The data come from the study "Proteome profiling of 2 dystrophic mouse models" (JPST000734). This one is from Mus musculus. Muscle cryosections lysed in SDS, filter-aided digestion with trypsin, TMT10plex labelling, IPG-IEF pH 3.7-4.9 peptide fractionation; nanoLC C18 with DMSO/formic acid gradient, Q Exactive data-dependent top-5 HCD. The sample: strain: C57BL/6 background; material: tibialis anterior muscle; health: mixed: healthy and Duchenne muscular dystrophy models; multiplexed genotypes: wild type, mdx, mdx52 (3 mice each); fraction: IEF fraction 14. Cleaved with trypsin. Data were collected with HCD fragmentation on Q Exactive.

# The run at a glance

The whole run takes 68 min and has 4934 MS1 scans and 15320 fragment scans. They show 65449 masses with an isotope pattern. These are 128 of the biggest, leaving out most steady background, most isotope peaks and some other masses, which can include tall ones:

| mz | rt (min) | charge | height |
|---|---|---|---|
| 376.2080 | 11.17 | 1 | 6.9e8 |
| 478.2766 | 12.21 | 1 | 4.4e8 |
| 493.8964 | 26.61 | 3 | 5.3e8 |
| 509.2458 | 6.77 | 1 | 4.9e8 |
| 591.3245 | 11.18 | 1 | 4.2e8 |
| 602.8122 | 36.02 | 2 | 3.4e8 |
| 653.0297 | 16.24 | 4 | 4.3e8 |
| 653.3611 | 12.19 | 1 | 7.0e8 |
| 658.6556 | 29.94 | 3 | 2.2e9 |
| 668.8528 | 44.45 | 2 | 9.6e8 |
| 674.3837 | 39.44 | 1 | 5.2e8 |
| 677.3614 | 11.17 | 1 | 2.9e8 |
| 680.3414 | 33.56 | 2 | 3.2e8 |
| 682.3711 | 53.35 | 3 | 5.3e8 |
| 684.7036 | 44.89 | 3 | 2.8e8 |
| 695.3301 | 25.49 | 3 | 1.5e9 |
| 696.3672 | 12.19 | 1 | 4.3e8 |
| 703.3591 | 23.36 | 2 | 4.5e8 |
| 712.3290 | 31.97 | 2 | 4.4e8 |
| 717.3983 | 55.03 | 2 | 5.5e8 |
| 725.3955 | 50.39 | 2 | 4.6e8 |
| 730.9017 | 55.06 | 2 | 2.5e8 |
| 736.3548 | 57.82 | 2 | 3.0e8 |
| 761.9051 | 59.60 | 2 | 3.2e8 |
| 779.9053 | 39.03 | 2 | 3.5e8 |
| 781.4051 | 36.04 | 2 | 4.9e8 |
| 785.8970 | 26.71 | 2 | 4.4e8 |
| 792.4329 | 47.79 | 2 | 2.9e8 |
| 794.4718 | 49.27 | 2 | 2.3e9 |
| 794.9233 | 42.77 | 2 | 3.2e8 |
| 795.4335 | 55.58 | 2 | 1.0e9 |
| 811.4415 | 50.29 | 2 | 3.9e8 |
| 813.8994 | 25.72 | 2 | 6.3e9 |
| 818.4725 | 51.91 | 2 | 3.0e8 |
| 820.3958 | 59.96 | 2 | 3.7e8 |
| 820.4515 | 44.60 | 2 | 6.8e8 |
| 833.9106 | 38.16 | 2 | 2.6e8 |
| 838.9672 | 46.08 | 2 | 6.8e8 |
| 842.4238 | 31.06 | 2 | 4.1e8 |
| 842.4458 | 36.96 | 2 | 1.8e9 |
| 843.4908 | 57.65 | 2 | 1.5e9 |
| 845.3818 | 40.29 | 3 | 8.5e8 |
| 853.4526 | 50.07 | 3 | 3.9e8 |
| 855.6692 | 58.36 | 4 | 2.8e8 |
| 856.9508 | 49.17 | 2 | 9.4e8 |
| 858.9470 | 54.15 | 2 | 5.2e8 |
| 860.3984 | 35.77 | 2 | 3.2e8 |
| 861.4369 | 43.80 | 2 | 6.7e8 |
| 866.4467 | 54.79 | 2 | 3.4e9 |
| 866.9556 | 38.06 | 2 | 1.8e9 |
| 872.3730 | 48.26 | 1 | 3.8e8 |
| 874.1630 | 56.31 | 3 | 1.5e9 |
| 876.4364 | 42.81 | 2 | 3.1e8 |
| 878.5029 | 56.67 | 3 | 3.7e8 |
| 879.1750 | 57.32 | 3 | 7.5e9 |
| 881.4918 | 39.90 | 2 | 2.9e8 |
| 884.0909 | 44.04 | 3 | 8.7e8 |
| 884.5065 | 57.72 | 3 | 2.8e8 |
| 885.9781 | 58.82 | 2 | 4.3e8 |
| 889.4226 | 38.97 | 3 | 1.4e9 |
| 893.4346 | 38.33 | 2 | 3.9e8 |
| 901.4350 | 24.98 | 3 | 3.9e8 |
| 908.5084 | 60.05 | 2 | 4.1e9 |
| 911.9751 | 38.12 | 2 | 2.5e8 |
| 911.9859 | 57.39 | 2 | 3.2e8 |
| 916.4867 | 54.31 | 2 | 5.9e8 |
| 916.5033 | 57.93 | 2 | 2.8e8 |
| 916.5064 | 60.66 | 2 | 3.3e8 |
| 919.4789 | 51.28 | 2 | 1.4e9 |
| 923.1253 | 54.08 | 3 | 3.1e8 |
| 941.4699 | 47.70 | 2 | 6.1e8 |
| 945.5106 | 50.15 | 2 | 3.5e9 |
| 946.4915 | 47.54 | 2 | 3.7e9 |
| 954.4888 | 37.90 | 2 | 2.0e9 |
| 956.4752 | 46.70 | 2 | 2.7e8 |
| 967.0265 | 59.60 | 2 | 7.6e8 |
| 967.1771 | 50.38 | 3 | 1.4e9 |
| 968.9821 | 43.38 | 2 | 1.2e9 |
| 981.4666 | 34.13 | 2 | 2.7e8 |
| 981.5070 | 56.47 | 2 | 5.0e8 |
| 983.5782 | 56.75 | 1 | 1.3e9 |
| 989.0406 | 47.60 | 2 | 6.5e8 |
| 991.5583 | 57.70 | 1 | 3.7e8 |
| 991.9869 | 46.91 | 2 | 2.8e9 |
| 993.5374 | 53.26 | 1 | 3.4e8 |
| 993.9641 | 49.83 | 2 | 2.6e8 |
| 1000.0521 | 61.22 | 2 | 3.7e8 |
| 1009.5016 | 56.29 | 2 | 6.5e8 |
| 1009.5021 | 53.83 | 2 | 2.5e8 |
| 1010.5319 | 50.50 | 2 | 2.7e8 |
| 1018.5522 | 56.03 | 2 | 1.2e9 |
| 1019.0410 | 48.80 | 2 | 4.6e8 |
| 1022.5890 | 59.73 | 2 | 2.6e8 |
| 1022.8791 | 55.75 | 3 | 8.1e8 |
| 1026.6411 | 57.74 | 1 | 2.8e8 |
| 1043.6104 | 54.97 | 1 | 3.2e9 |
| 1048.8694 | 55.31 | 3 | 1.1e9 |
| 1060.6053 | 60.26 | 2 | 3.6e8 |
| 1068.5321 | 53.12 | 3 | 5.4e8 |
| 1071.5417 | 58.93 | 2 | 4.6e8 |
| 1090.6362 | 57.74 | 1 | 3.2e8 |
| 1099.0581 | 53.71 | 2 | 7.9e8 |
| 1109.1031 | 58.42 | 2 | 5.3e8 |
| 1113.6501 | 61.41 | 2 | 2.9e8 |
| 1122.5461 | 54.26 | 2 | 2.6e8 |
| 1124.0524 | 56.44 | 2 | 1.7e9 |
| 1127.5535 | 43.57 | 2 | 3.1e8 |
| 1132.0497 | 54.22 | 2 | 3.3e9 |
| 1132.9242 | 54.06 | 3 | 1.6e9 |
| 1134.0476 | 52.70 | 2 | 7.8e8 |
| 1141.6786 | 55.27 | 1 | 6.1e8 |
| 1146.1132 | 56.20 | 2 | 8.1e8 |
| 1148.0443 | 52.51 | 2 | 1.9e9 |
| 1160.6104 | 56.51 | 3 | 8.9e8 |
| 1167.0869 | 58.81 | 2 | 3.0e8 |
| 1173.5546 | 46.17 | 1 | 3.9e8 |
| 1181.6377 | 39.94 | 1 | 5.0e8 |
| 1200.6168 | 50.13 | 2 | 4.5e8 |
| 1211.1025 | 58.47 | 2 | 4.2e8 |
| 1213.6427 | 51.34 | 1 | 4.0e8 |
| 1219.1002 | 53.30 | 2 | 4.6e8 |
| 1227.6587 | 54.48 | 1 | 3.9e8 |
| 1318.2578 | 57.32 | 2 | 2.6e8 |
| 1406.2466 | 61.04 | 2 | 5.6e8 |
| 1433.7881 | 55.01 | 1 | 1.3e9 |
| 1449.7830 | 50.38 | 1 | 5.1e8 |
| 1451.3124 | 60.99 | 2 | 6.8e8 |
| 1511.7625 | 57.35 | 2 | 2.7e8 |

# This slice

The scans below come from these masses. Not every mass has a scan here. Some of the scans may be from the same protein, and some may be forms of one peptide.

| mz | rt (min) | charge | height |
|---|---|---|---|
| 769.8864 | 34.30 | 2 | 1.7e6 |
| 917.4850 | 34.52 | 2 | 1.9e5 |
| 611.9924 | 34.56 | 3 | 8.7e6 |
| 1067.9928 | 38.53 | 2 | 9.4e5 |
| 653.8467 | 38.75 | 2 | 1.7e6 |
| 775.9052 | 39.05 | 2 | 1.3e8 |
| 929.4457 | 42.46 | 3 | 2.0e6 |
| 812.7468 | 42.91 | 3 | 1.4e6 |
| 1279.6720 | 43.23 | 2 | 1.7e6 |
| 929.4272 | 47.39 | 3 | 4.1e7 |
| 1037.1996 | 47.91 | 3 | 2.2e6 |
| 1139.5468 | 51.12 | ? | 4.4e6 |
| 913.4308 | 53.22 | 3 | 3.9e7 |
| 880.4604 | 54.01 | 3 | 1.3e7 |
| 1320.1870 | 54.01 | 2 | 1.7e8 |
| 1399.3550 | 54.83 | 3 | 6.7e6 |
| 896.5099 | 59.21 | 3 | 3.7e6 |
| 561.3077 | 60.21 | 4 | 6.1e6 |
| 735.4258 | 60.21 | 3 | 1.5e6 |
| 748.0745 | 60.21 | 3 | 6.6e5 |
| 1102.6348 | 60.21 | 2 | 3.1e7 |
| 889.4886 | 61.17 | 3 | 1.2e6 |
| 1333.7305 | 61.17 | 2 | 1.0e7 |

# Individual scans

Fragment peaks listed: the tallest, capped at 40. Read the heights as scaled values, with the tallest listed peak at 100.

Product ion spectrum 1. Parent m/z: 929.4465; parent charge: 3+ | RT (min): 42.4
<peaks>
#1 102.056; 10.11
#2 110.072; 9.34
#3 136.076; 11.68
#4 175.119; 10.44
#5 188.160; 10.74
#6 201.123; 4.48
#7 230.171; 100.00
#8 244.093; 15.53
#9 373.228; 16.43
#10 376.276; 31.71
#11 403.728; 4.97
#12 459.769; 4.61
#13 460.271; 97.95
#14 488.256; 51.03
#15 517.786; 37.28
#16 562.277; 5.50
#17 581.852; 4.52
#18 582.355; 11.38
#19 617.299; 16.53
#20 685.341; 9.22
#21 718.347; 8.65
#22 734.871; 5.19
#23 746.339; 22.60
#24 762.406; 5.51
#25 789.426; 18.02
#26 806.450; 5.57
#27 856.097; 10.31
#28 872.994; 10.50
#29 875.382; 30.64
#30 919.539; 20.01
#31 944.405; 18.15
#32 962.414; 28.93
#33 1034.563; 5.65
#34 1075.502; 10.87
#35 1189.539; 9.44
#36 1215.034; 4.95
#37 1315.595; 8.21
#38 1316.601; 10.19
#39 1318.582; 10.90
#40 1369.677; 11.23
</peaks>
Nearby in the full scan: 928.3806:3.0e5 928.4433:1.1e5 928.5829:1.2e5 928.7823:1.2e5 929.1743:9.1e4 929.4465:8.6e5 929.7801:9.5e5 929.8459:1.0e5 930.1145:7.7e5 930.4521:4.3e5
Proposed peptide: (tmt)-E(me)DEEESLNEVGYDDIGGC(cam)RK(tmt) - fairly confident
Explained peaks: 376.276 y1, 806.450 y5, 403.728 y5^2+, 919.539 y6, 460.271 y6^2+, 1034.563 y7, 517.786 y7^2+, 1369.677 y10, 685.341 y10^2+, 734.871 y11^2+, 373.228 b1, 488.256 b2, 617.299 b3, 746.339 b4, 875.382 b5, 962.414 b6, 1075.502 b7, 1189.539 b8, 1318.582 b9, 789.426 y5-NH3, 944.405 b6-H2O, 718.347 a4, 201.123 internal SL, 244.093 internal NE, 102.056 imm. E, 136.076 imm. Y, 230.171 intact tag

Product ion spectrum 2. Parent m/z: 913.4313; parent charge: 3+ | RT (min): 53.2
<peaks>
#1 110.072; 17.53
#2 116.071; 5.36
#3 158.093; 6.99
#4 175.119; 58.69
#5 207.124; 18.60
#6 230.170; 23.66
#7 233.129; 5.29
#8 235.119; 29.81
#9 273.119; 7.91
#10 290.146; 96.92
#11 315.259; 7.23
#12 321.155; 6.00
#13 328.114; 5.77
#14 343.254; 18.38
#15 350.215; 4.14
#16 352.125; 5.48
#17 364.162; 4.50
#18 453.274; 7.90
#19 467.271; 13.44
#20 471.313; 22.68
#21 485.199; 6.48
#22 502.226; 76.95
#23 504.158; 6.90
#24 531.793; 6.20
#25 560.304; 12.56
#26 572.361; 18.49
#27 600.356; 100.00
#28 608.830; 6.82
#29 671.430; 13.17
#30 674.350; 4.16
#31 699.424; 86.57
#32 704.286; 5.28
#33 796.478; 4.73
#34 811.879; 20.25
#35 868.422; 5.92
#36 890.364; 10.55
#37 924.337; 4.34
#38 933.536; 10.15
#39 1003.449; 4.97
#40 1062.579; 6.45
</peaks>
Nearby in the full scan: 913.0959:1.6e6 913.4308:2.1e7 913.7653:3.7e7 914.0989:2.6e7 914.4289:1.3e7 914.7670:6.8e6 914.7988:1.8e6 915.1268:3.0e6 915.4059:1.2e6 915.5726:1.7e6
Proposed peptide: (tmt)-LQEVPHEGPMC(cam)DLLWSDPDDR - confident
Explained peaks: 175.119 y1, 290.146 y2, 502.226 y4, 704.286 y6, 890.364 y7, 1003.449 y8, 343.254 b1, 471.313 b2, 600.356 b3, 699.424 b4, 796.478 b5, 933.536 b6, 467.271 b6^2+, 1062.579 b7, 531.793 b7^2+, 560.304 b8^2+, 608.830 b9^2+, 674.350 b10^2+, 811.879 b12^2+, 868.422 b13^2+, 158.093 y1-NH3, 273.119 y2-NH3, 485.199 y4-NH3, 315.259 a1, 572.361 a3, 671.430 a4, 207.124 internal PH-CO, 235.119 internal PH, 328.114 internal DPD, 364.162 internal PHE, 504.158 internal PMC(cam)D, 110.072 imm. H, 230.170 intact tag

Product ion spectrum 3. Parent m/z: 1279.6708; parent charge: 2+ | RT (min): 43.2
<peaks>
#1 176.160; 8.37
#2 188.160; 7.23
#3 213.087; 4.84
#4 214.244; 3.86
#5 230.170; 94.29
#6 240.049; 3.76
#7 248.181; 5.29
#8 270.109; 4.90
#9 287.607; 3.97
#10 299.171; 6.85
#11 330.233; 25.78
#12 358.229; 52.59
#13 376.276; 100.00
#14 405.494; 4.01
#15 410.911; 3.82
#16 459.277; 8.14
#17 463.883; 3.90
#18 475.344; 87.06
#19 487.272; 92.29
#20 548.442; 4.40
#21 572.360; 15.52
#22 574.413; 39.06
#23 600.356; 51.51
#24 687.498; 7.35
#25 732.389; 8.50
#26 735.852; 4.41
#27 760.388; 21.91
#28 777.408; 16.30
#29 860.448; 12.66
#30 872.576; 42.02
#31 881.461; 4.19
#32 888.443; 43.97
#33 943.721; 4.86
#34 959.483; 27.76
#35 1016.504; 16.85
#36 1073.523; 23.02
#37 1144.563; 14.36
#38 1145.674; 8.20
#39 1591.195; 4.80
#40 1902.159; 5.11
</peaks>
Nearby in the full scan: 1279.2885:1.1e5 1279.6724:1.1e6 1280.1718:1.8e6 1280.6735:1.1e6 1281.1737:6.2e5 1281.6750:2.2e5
Proposed peptide: (tmt)-QELC(cam)QAGGAGPDGTDGQLVVK(tmt) - confident
Explained peaks: 376.276 y1, 475.344 y2, 574.413 y3, 687.498 y4, 872.576 y6, 1145.674 y9, 358.229 b1, 487.272 b2, 600.356 b3, 760.388 b4, 888.443 b5, 959.483 b6, 1016.504 b7, 1073.523 b8, 1144.563 b9, 330.233 a1, 459.277 a2, 572.360 a3, 732.389 a4, 860.448 a5, 213.087 internal PD, 270.109 internal GPD, 299.171 internal GQL, 230.170 intact tag

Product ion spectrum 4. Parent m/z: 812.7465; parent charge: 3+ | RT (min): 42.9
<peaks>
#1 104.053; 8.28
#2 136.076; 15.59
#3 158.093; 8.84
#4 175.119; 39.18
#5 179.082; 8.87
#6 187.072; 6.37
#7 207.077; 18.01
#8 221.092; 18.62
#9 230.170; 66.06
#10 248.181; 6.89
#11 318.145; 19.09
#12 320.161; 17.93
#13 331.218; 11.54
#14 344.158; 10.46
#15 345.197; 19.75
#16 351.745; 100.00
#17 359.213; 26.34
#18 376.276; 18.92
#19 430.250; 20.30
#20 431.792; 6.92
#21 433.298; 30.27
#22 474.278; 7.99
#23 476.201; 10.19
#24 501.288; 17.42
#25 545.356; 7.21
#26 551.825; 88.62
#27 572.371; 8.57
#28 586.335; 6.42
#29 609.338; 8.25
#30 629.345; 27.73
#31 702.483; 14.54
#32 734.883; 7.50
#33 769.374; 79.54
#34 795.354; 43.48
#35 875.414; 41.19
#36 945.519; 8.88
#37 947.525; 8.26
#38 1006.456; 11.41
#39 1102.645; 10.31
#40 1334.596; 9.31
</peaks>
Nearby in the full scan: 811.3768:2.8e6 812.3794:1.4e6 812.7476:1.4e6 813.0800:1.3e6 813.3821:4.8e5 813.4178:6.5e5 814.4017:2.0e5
Proposed peptide: (tmt)-EAAQMDMVNDGVEDLRGK(tmt) - confident
Explained peaks: 376.276 y1, 433.298 y2, 702.483 y4, 351.745 y4^2+, 1102.645 y8, 551.825 y8^2+, 609.338 y9^2+, 359.213 b1, 430.250 b2, 501.288 b3, 629.345 b4, 875.414 b6, 1006.456 b7, 1334.596 b10, 572.371 y3-NH3, 331.218 a1, 104.053 imm. M, 230.170 intact tag

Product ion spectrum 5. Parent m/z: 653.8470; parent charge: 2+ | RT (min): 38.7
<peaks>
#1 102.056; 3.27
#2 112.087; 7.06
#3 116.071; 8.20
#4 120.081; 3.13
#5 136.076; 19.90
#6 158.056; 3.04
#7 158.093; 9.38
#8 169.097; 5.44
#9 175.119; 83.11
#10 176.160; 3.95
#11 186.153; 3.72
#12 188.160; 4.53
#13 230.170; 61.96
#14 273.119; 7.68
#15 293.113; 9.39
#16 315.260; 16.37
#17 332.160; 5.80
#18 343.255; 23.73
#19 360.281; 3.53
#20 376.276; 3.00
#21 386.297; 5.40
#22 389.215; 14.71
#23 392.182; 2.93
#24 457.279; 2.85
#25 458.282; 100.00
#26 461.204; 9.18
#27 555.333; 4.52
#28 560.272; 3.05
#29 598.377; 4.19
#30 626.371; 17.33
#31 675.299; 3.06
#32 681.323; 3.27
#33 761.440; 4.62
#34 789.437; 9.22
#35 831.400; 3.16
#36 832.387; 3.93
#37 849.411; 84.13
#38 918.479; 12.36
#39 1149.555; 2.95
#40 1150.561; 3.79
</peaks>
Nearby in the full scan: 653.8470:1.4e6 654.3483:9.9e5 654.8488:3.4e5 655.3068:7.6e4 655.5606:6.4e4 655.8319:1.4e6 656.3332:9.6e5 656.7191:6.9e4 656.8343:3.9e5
Proposed peptide: (tmt)-LDPAYQ(deam)VDR - confident
Explained peaks: 175.119 y1, 389.215 y3, 681.323 y5, 849.411 y7, 343.255 b1, 458.282 b2, 555.333 b3, 626.371 b4, 789.437 b5, 918.479 b6, 158.093 y1-NH3, 273.119 y2-NH3, 332.160 y5-H2O^2+, 831.400 y7-H2O, 832.387 y7-NH3, 315.260 a1, 598.377 a4, 761.440 a5, 169.097 internal PA, 293.113 internal YQ(deam), 392.182 internal YQ(deam)V, 461.204 internal PAYQ(deam), 560.272 internal PAYQ(deam)V, 675.299 internal PAYQ(deam)VD, 112.087 imm. R-NH3, 136.076 imm. Y, 230.170 intact tag

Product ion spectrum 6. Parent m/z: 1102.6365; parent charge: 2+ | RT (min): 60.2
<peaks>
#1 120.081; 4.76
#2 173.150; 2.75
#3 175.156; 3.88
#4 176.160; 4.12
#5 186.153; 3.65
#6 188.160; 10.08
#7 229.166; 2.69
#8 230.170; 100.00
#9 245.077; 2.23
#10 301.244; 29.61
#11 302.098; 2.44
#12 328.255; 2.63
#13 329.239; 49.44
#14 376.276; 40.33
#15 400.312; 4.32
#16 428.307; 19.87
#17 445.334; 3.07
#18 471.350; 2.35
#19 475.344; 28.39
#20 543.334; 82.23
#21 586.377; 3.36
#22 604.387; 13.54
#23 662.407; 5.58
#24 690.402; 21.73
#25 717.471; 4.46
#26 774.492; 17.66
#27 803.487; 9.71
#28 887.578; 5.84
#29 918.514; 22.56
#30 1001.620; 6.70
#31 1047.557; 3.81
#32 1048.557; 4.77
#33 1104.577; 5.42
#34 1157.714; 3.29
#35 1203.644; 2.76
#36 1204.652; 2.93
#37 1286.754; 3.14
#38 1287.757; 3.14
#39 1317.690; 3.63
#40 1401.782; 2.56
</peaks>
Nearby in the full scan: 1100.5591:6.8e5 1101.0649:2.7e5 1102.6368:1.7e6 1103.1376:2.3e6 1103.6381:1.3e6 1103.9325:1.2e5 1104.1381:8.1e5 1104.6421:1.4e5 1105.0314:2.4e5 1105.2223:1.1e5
Proposed peptide: (tmt)-VVDFIDEGVNIGLEVK(tmt) - confident
Explained peaks: 376.276 y1, 475.344 y2, 604.387 y3, 717.471 y4, 774.492 y5, 887.578 y6, 1001.620 y7, 1157.714 y9, 1286.754 y10, 1401.782 y11, 329.239 b1, 428.307 b2, 543.334 b3, 690.402 b4, 803.487 b5, 918.514 b6, 1047.557 b7, 1104.577 b8, 1203.644 b9, 1317.690 b10, 586.377 y3-H2O, 301.244 a1, 400.312 a2, 662.407 a4, 245.077 internal DE, 302.098 internal DEG, 120.081 imm. F, 230.170 intact tag, 1048.557 b7 M+1, 1204.652 b9 M+1, 1287.757 y10 M+1

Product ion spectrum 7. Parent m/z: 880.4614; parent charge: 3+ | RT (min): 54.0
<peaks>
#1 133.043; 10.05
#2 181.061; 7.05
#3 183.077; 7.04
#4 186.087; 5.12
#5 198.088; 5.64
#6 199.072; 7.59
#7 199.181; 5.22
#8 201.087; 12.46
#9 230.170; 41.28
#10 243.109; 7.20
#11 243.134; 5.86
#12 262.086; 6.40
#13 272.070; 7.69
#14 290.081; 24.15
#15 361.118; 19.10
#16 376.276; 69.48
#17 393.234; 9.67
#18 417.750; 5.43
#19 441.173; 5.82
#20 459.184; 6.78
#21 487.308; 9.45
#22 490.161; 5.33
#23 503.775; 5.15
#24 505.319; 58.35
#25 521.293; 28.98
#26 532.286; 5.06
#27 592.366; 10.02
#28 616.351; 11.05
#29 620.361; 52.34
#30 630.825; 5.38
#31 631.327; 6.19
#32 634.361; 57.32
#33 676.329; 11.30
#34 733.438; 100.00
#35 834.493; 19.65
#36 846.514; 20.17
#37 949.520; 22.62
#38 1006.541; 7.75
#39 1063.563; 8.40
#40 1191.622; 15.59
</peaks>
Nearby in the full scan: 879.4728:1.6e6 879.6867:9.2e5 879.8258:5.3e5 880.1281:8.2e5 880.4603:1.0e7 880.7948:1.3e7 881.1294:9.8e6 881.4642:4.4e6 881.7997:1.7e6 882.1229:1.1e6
Proposed peptide: (tmt)-YQVITN(deam)GGQC(cam)EAELIVEEK(tmt) - confident
Explained peaks: 376.276 y1, 505.319 y2, 634.361 y3, 846.514 y5, 393.234 b1, 521.293 b2, 620.361 b3, 834.493 b5, 949.520 b6, 1006.541 b7, 1063.563 b8, 1191.622 b9, 487.308 y2-H2O, 616.351 y3-H2O, 592.366 a3, 183.077 internal EA-H2O, 186.087 internal GQ, 201.087 internal EA, 243.109 internal GGQ, 243.134 internal EL, 262.086 internal C(cam)E-CO, 272.070 internal C(cam)E-H2O, 290.081 internal C(cam)E, 361.118 internal C(cam)EA, 490.161 internal C(cam)EAE, 133.043 imm. C(cam), 230.170 intact tag

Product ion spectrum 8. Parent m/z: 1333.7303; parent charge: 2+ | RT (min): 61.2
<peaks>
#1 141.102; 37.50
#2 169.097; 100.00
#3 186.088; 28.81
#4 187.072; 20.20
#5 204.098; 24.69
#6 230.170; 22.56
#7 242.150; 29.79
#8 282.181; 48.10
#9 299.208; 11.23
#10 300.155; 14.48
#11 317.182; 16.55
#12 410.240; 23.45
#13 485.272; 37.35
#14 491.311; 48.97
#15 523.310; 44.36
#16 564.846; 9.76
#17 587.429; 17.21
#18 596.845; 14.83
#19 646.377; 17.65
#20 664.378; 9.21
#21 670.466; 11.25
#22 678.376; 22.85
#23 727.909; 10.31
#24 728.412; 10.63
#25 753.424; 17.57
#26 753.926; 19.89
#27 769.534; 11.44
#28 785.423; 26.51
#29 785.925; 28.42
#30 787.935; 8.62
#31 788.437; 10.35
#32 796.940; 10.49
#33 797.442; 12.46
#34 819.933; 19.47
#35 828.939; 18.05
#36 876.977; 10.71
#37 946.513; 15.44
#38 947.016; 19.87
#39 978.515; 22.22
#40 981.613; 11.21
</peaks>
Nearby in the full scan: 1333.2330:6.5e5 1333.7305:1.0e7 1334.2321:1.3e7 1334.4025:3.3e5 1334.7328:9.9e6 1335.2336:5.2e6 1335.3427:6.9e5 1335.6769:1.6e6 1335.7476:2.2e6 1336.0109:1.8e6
Proposed peptide: (tmt)-K(tmt)M(ox)VPDFYVDSIADLLPALQG - fairly confident
Explained peaks: 204.098 y2, 317.182 y3, 485.272 y5, 587.429 b1, 828.939 b10^2+, 978.515 b13^2+, 186.088 y2-H2O, 187.072 y2-NH3, 300.155 y3-NH3, 670.466 b2-CH4SO, 769.534 b3-CH4SO, 981.613 b5-CH4SO, 819.933 b10-H2O^2+, 876.977 b11-NH3^2+, 282.181 internal LPA, 410.240 internal PALQ, 230.170 intact tag

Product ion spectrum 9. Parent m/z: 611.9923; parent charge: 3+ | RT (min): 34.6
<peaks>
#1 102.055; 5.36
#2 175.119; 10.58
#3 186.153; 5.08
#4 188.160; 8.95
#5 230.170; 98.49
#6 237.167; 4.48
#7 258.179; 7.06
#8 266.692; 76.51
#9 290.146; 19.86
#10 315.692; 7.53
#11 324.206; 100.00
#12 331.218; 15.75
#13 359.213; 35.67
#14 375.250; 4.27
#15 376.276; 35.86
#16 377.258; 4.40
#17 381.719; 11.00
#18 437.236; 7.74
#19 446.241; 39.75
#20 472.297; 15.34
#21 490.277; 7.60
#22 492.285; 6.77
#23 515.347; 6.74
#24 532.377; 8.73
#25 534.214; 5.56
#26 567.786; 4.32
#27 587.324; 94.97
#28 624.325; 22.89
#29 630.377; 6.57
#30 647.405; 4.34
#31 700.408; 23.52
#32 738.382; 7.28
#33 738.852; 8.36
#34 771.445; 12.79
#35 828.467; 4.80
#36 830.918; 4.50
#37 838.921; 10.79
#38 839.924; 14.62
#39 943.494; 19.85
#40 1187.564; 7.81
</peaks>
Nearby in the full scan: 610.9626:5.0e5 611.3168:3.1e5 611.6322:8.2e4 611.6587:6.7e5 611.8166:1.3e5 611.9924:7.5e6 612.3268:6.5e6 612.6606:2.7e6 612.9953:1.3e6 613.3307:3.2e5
Proposed peptide: (tmt)-ELDIAGDEDN(deam)RK(tmt) - confident
Explained peaks: 376.276 y1, 532.377 y2, 266.692 y2^2+, 647.405 y3, 324.206 y3^2+, 381.719 y4^2+, 446.241 y5^2+, 567.786 y8^2+, 624.325 y9^2+, 738.382 y11^2+, 359.213 b1, 472.297 b2, 587.324 b3, 700.408 b4, 771.445 b5, 828.467 b6, 943.494 b7, 1187.564 b9, 515.347 y2-NH3, 258.179 y2-NH3^2+, 630.377 y3-NH3, 315.692 y3-NH3^2+, 437.236 y5-H2O^2+, 331.218 a1, 102.055 imm. E, 230.170 intact tag

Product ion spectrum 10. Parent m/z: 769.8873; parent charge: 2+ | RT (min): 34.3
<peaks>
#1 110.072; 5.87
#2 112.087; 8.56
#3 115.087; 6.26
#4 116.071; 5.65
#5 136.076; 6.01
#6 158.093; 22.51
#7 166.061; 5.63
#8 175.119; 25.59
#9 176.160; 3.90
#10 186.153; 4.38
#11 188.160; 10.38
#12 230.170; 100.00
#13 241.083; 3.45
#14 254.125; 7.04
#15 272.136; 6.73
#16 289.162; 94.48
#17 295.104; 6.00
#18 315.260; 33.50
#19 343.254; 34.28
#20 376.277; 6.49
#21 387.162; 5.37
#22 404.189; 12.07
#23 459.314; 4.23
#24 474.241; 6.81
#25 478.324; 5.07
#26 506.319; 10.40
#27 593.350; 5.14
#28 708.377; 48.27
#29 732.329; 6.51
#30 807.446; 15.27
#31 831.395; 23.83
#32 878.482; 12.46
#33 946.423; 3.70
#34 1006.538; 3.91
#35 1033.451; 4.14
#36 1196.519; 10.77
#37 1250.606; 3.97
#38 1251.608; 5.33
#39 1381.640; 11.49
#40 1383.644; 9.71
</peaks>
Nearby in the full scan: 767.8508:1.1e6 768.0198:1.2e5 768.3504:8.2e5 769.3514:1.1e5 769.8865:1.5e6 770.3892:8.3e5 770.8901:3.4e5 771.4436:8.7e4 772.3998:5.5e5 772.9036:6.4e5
Proposed peptide: (tmt)-IYSDVAQEDGGR - confident
Explained peaks: 175.119 y1, 289.162 y3, 404.189 y4, 732.329 y7, 831.395 y8, 946.423 y9, 1033.451 y10, 1196.519 y11, 343.254 b1, 506.319 b2, 593.350 b3, 708.377 b4, 807.446 b5, 878.482 b6, 1006.538 b7, 1250.606 b9, 158.093 y1-NH3, 272.136 y3-NH3, 387.162 y4-NH3, 315.260 a1, 478.324 a2, 112.087 imm. R-NH3, 136.076 imm. Y, 230.170 intact tag, 1251.608 b9 M+1

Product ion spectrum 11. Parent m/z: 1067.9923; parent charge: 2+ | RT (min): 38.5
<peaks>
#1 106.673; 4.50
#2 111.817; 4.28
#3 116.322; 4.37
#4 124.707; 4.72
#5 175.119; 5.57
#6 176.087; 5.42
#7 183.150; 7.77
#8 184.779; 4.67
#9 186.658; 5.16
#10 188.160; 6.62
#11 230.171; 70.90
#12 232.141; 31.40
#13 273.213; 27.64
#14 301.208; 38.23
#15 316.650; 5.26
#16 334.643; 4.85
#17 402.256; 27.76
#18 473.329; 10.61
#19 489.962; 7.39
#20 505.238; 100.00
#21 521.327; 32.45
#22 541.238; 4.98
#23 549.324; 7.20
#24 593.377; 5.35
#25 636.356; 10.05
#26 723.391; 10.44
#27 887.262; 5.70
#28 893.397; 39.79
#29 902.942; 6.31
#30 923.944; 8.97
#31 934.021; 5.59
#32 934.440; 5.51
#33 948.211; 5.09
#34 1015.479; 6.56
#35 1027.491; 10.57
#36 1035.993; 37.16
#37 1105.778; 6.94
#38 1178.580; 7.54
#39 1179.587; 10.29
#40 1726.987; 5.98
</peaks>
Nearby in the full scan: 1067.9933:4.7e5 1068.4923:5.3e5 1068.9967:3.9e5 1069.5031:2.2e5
Proposed peptide: (tmt)-ATFSSM(ox)SGLDSVSDSGEGR - confident
Explained peaks: 175.119 y1, 232.141 y2, 505.238 y5, 893.397 y9, 301.208 b1, 402.256 b2, 549.324 b3, 636.356 b4, 723.391 b5, 273.213 a1, 521.327 a3, 1035.993 p-CH4SO^2+, 230.171 intact tag

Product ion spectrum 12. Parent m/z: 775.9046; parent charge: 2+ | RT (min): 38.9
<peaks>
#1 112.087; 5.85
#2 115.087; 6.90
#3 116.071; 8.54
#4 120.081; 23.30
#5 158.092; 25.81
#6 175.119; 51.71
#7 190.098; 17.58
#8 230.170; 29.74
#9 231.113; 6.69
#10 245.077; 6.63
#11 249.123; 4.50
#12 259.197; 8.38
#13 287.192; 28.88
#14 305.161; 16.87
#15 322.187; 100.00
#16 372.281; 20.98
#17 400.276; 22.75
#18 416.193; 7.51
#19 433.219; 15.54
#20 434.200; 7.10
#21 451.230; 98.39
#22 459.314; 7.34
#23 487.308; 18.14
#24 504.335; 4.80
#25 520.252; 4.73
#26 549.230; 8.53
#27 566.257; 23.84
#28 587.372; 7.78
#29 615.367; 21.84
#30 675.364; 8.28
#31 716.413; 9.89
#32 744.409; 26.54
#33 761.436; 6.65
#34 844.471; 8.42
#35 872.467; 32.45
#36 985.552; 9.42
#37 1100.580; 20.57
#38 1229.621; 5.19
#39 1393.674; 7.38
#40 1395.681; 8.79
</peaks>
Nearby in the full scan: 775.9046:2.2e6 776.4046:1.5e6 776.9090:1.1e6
Proposed peptide: (tmt)-GLSQEQLN(deam)EFR - confident
Explained peaks: 175.119 y1, 322.187 y2, 451.230 y3, 566.257 y4, 287.192 b1, 400.276 b2, 487.308 b3, 615.367 b4, 744.409 b5, 872.467 b6, 985.552 b7, 1100.580 b8, 1229.621 b9, 158.092 y1-NH3, 305.161 y2-NH3, 433.219 y3-H2O, 434.200 y3-NH3, 549.230 y4-NH3, 259.197 a1, 372.281 a2, 459.314 a3, 587.372 a4, 716.413 a5, 844.471 a6, 245.077 internal N(deam)E, 112.087 imm. R-NH3, 120.081 imm. F, 230.170 intact tag

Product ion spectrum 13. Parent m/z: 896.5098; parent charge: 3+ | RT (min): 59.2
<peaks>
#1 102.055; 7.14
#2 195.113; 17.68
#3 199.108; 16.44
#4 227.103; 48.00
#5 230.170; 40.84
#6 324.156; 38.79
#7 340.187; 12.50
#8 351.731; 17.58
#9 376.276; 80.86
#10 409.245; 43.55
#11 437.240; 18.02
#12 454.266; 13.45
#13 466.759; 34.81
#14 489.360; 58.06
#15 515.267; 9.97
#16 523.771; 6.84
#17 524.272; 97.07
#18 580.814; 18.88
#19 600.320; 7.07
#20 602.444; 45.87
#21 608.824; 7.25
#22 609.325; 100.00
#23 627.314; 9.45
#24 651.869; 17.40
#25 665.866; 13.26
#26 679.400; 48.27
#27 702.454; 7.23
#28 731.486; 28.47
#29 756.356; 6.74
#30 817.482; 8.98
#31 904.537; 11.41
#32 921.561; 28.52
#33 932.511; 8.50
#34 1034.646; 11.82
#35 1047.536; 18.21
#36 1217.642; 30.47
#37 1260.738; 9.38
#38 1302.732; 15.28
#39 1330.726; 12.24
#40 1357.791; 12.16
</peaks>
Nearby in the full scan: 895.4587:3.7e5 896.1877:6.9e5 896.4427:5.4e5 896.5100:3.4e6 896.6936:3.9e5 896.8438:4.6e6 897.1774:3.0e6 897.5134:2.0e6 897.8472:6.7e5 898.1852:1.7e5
Proposed peptide: (tmt)-K(tmt)DDDDLGIPPEIW(kyn)ELLK(tmt) - fairly confident
Explained peaks: 376.276 y1, 489.360 y2, 602.444 y3, 731.486 y4, 921.561 y5, 1034.646 y6, 1260.738 y8, 1357.791 y9, 679.400 y9^2+, 702.454 b2, 351.731 b2^2+, 817.482 b3, 409.245 b3^2+, 932.511 b4, 466.759 b4^2+, 1047.536 b5, 524.272 b5^2+, 580.814 b6^2+, 1217.642 b7, 609.325 b7^2+, 1330.726 b8, 665.866 b8^2+, 904.537 y5-NH3, 515.267 b5-H2O^2+, 600.320 b7-H2O^2+, 1302.732 a8, 195.113 internal PP, 199.108 internal PE-CO, 227.103 internal PE, 324.156 internal PPE, 340.187 internal PEI, 437.240 internal IPPE, 627.314 internal PPEIW(kyn), 756.356 internal PPEIW(kyn)E, 102.055 imm. E, 230.170 intact tag

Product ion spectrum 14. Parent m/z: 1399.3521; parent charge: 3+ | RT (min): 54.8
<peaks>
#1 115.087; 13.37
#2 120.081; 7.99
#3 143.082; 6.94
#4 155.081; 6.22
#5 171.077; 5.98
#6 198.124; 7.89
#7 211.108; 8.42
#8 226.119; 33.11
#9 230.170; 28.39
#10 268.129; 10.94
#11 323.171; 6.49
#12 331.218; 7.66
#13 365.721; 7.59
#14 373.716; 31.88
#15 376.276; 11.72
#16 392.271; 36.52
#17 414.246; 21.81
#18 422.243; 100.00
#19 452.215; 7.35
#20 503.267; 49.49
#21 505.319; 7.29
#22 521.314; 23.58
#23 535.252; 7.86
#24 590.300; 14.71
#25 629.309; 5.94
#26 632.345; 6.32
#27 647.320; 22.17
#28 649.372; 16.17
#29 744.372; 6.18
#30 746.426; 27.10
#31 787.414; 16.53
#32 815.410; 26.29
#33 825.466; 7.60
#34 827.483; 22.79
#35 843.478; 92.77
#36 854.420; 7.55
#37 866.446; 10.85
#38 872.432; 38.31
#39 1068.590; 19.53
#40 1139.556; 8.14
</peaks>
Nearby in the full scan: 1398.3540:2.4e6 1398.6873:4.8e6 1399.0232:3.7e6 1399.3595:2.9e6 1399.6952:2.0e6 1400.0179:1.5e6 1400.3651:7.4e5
Proposed peptide: (tmt)-TGDSGPAGTP(ox)GPP(ox)GPP(ox)GP(ox)P(ox)GPPSGGYDFSFLPQPP(ox)QEK(tmt) - doubtful / (tmt)-TGDSGPAGTP(ox)GPP(ox)GPP(ox)GPP(ox)GP(ox)PSGGYDFSFLPQPP(ox)QEK(tmt) - doubtful
Explained peaks for the leading candidate: 376.276 y1, 505.319 y2, 746.426 y4, 373.716 y4^2+, 843.478 y5, 422.243 y5^2+, 1068.590 y7, 331.218 b1, 503.267 b3, 590.300 b4, 647.320 b5, 744.372 b6, 815.410 b7, 872.432 b8, 825.466 y5-H2O, 629.309 b5-H2O, 854.420 b8-H2O, 787.414 a7, 143.082 internal P(ox)G-CO, 155.081 internal GP, 171.077 internal P(ox)G, 198.124 internal PQ-CO, 211.108 internal PP(ox), 226.119 internal PQ, 268.129 internal P(ox)GP, 323.171 internal PQP, 452.215 internal P(ox)GPPS, 535.252 internal P(ox)GPP(ox)GP, 120.081 imm. F, 230.170 intact tag

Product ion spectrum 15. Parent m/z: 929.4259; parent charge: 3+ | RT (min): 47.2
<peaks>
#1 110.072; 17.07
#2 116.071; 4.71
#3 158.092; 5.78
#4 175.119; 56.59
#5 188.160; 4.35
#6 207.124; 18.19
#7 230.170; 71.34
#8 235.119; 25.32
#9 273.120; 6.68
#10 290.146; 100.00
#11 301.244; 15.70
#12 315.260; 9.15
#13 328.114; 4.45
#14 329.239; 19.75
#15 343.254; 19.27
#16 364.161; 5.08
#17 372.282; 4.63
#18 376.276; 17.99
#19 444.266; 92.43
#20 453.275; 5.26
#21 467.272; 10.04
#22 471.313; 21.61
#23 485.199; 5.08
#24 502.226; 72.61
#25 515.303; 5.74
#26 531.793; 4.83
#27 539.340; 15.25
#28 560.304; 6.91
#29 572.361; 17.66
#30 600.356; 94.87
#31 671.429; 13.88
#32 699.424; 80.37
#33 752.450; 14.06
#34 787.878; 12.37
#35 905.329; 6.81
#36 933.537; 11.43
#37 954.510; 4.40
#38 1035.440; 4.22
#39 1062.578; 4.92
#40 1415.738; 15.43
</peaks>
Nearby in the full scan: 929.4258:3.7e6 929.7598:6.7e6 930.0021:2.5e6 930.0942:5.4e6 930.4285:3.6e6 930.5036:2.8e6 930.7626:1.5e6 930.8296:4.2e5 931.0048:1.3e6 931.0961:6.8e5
Relative to scan 2, the neutral mass is about 47.98 Da heavier. The peaks in common include scan 2's b6, b6^2+, b7, b7^2+, b8^2+, y1, y2 and y4.
Proposed peptide: (tmt)-LQEVPHEGPM(ox)C(cam)DLLW(diox)SDPDDR - leaning / (tmt)-LQEVPHEGP(ox)MC(cam)DLLW(diox)SDPDDR - doubtful
Explained peaks for the leading candidate: 175.119 y1, 290.146 y2, 502.226 y4, 1035.440 y8, 343.254 b1, 471.313 b2, 600.356 b3, 699.424 b4, 933.537 b6, 467.272 b6^2+, 1062.578 b7, 531.793 b7^2+, 560.304 b8^2+, 158.092 y1-NH3, 273.120 y2-NH3, 485.199 y4-NH3, 905.329 y7-NH3, 315.260 a1, 572.361 a3, 671.429 a4, 207.124 internal PH-CO, 235.119 internal PH, 328.114 internal DPD, 364.161 internal PHE, 110.072 imm. H, 230.170 intact tag

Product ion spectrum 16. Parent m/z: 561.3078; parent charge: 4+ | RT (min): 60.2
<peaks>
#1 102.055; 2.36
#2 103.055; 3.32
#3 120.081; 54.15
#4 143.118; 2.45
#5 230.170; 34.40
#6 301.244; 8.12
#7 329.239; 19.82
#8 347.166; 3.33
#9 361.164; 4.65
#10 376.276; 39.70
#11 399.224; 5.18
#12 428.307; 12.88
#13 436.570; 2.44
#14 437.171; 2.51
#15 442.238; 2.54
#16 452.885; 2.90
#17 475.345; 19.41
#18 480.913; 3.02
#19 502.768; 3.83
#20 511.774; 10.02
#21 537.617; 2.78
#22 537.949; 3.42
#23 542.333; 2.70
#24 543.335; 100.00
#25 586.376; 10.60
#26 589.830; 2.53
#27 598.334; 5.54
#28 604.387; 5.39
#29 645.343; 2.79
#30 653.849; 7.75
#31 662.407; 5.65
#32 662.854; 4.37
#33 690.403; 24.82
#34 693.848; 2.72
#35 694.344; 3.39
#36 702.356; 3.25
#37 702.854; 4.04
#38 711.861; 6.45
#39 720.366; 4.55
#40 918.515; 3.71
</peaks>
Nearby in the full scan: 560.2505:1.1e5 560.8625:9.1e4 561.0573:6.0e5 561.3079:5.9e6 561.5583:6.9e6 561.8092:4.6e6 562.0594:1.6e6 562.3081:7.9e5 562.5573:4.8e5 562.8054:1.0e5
Relative to scan 6, the neutral mass is about 37.94 Da heavier. The peaks in common include scan 6's b1, b2, b3, b4, b6, y1, y2 and y3.
Proposed peptide: (tmt)-VVDFIDEGVNIGLEVK(tmt) and a calcium ion in place of two protons (+37.947 Da), position not fixed by the fragments - fairly confident
Explained peaks: 376.276 y1, 475.345 y2, 604.387 y3, 662.854 y10^2+, 720.366 y11^2+, 329.239 b1, 428.307 b2, 543.335 b3, 690.403 b4, 918.515 b6, 586.376 y3-H2O, 542.333 y8-NH3^2+, 653.849 y10-H2O^2+, 711.861 y11-NH3^2+, 301.244 a1, 662.407 a4, 399.224 internal GLEV, 102.055 imm. E, 120.081 imm. F, 230.170 intact tag

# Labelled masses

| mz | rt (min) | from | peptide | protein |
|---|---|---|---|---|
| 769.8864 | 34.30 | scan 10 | (tmt)-IYSDVAQEDGGR | Mybpc2 |
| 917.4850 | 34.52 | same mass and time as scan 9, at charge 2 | (tmt)-ELDIAGDEDN(deam)RK(tmt) | Sh3bgr |
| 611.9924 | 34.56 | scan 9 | (tmt)-ELDIAGDEDN(deam)RK(tmt) | Sh3bgr |
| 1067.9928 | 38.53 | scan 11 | (tmt)-ATFSSM(ox)SGLDSVSDSGEGR | Lmo7 |
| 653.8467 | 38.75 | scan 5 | (tmt)-LDPAYQ(deam)VDR | Mybpc2 |
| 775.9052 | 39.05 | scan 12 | (tmt)-GLSQEQLN(deam)EFR | Actn3 |
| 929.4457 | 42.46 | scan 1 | (tmt)-E(me)DEEESLNEVGYDDIGGC(cam)RK(tmt) | Vcp |
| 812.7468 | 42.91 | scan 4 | (tmt)-EAAQMDMVNDGVEDLRGK(tmt) | Gstp1 |
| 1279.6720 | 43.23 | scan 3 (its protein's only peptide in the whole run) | (tmt)-QELC(cam)QAGGAGPDGTDGQLVVK(tmt) | Rdh14 (rests on one peptide) |
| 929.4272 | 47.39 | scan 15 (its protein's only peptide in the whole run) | (tmt)-LQEVPHEGPM(ox)C(cam)DLLW(diox)SDPDDR (site uncertain) | Ppp2ca (or a close relative) (rests on one peptide) |
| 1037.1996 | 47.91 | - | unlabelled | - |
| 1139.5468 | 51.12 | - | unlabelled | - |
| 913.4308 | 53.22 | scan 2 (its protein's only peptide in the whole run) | (tmt)-LQEVPHEGPMC(cam)DLLWSDPDDR | Ppp2ca (or a close relative) (rests on one peptide) |
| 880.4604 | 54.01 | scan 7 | (tmt)-YQVITN(deam)GGQC(cam)EAELIVEEK(tmt) | Mybpc2 |
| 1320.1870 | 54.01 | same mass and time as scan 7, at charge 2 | (tmt)-YQVITN(deam)GGQC(cam)EAELIVEEK(tmt) | Mybpc2 |
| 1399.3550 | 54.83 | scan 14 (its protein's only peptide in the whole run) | (tmt)-TGDSGPAGTP(ox)GPP(ox)GPP(ox)GP(ox)P(ox)GPPSGGYDFSFLPQPP(ox)QEK(tmt) (only a guess) | a variant or close relative of Col1a1, if the peptide is right (rests on one peptide) |
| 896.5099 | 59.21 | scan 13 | (tmt)-K(tmt)DDDDLGIPPEIW(kyn)ELLK(tmt) | Mybpc2 |
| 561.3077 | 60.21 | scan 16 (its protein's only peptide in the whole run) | (tmt)-VVDFIDEGVNIGLEVK(tmt) + a calcium ion in place of two protons (+37.947 Da) (site open) | Shmt2 (rests on one peptide) |
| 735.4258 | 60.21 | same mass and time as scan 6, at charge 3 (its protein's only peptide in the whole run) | (tmt)-VVDFIDEGVNIGLEVK(tmt) | Shmt2 (rests on one peptide) |
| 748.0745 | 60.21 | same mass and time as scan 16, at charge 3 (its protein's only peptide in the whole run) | (tmt)-VVDFIDEGVNIGLEVK(tmt) and a calcium ion in place of two protons (+37.947 Da), position not fixed by the fragments | Shmt2 (rests on one peptide) |
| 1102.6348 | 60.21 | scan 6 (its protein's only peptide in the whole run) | (tmt)-VVDFIDEGVNIGLEVK(tmt) | Shmt2 (rests on one peptide) |
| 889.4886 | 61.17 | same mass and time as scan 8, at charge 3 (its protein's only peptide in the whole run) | (tmt)-K(tmt)M(ox)VPDFYVDSIADLLPALQG | Pgp (rests on one peptide) |
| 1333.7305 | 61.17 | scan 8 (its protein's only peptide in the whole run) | (tmt)-K(tmt)M(ox)VPDFYVDSIADLLPALQG | Pgp (rests on one peptide) |

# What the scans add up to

- Scans 5, 7, 10 and 13: 4 peptides of Myosin-binding protein C, fast-type (Mybpc2, Q5XKE0). These scans cover residues 198-214, 257-265 and 402-432 of its 1136 residues.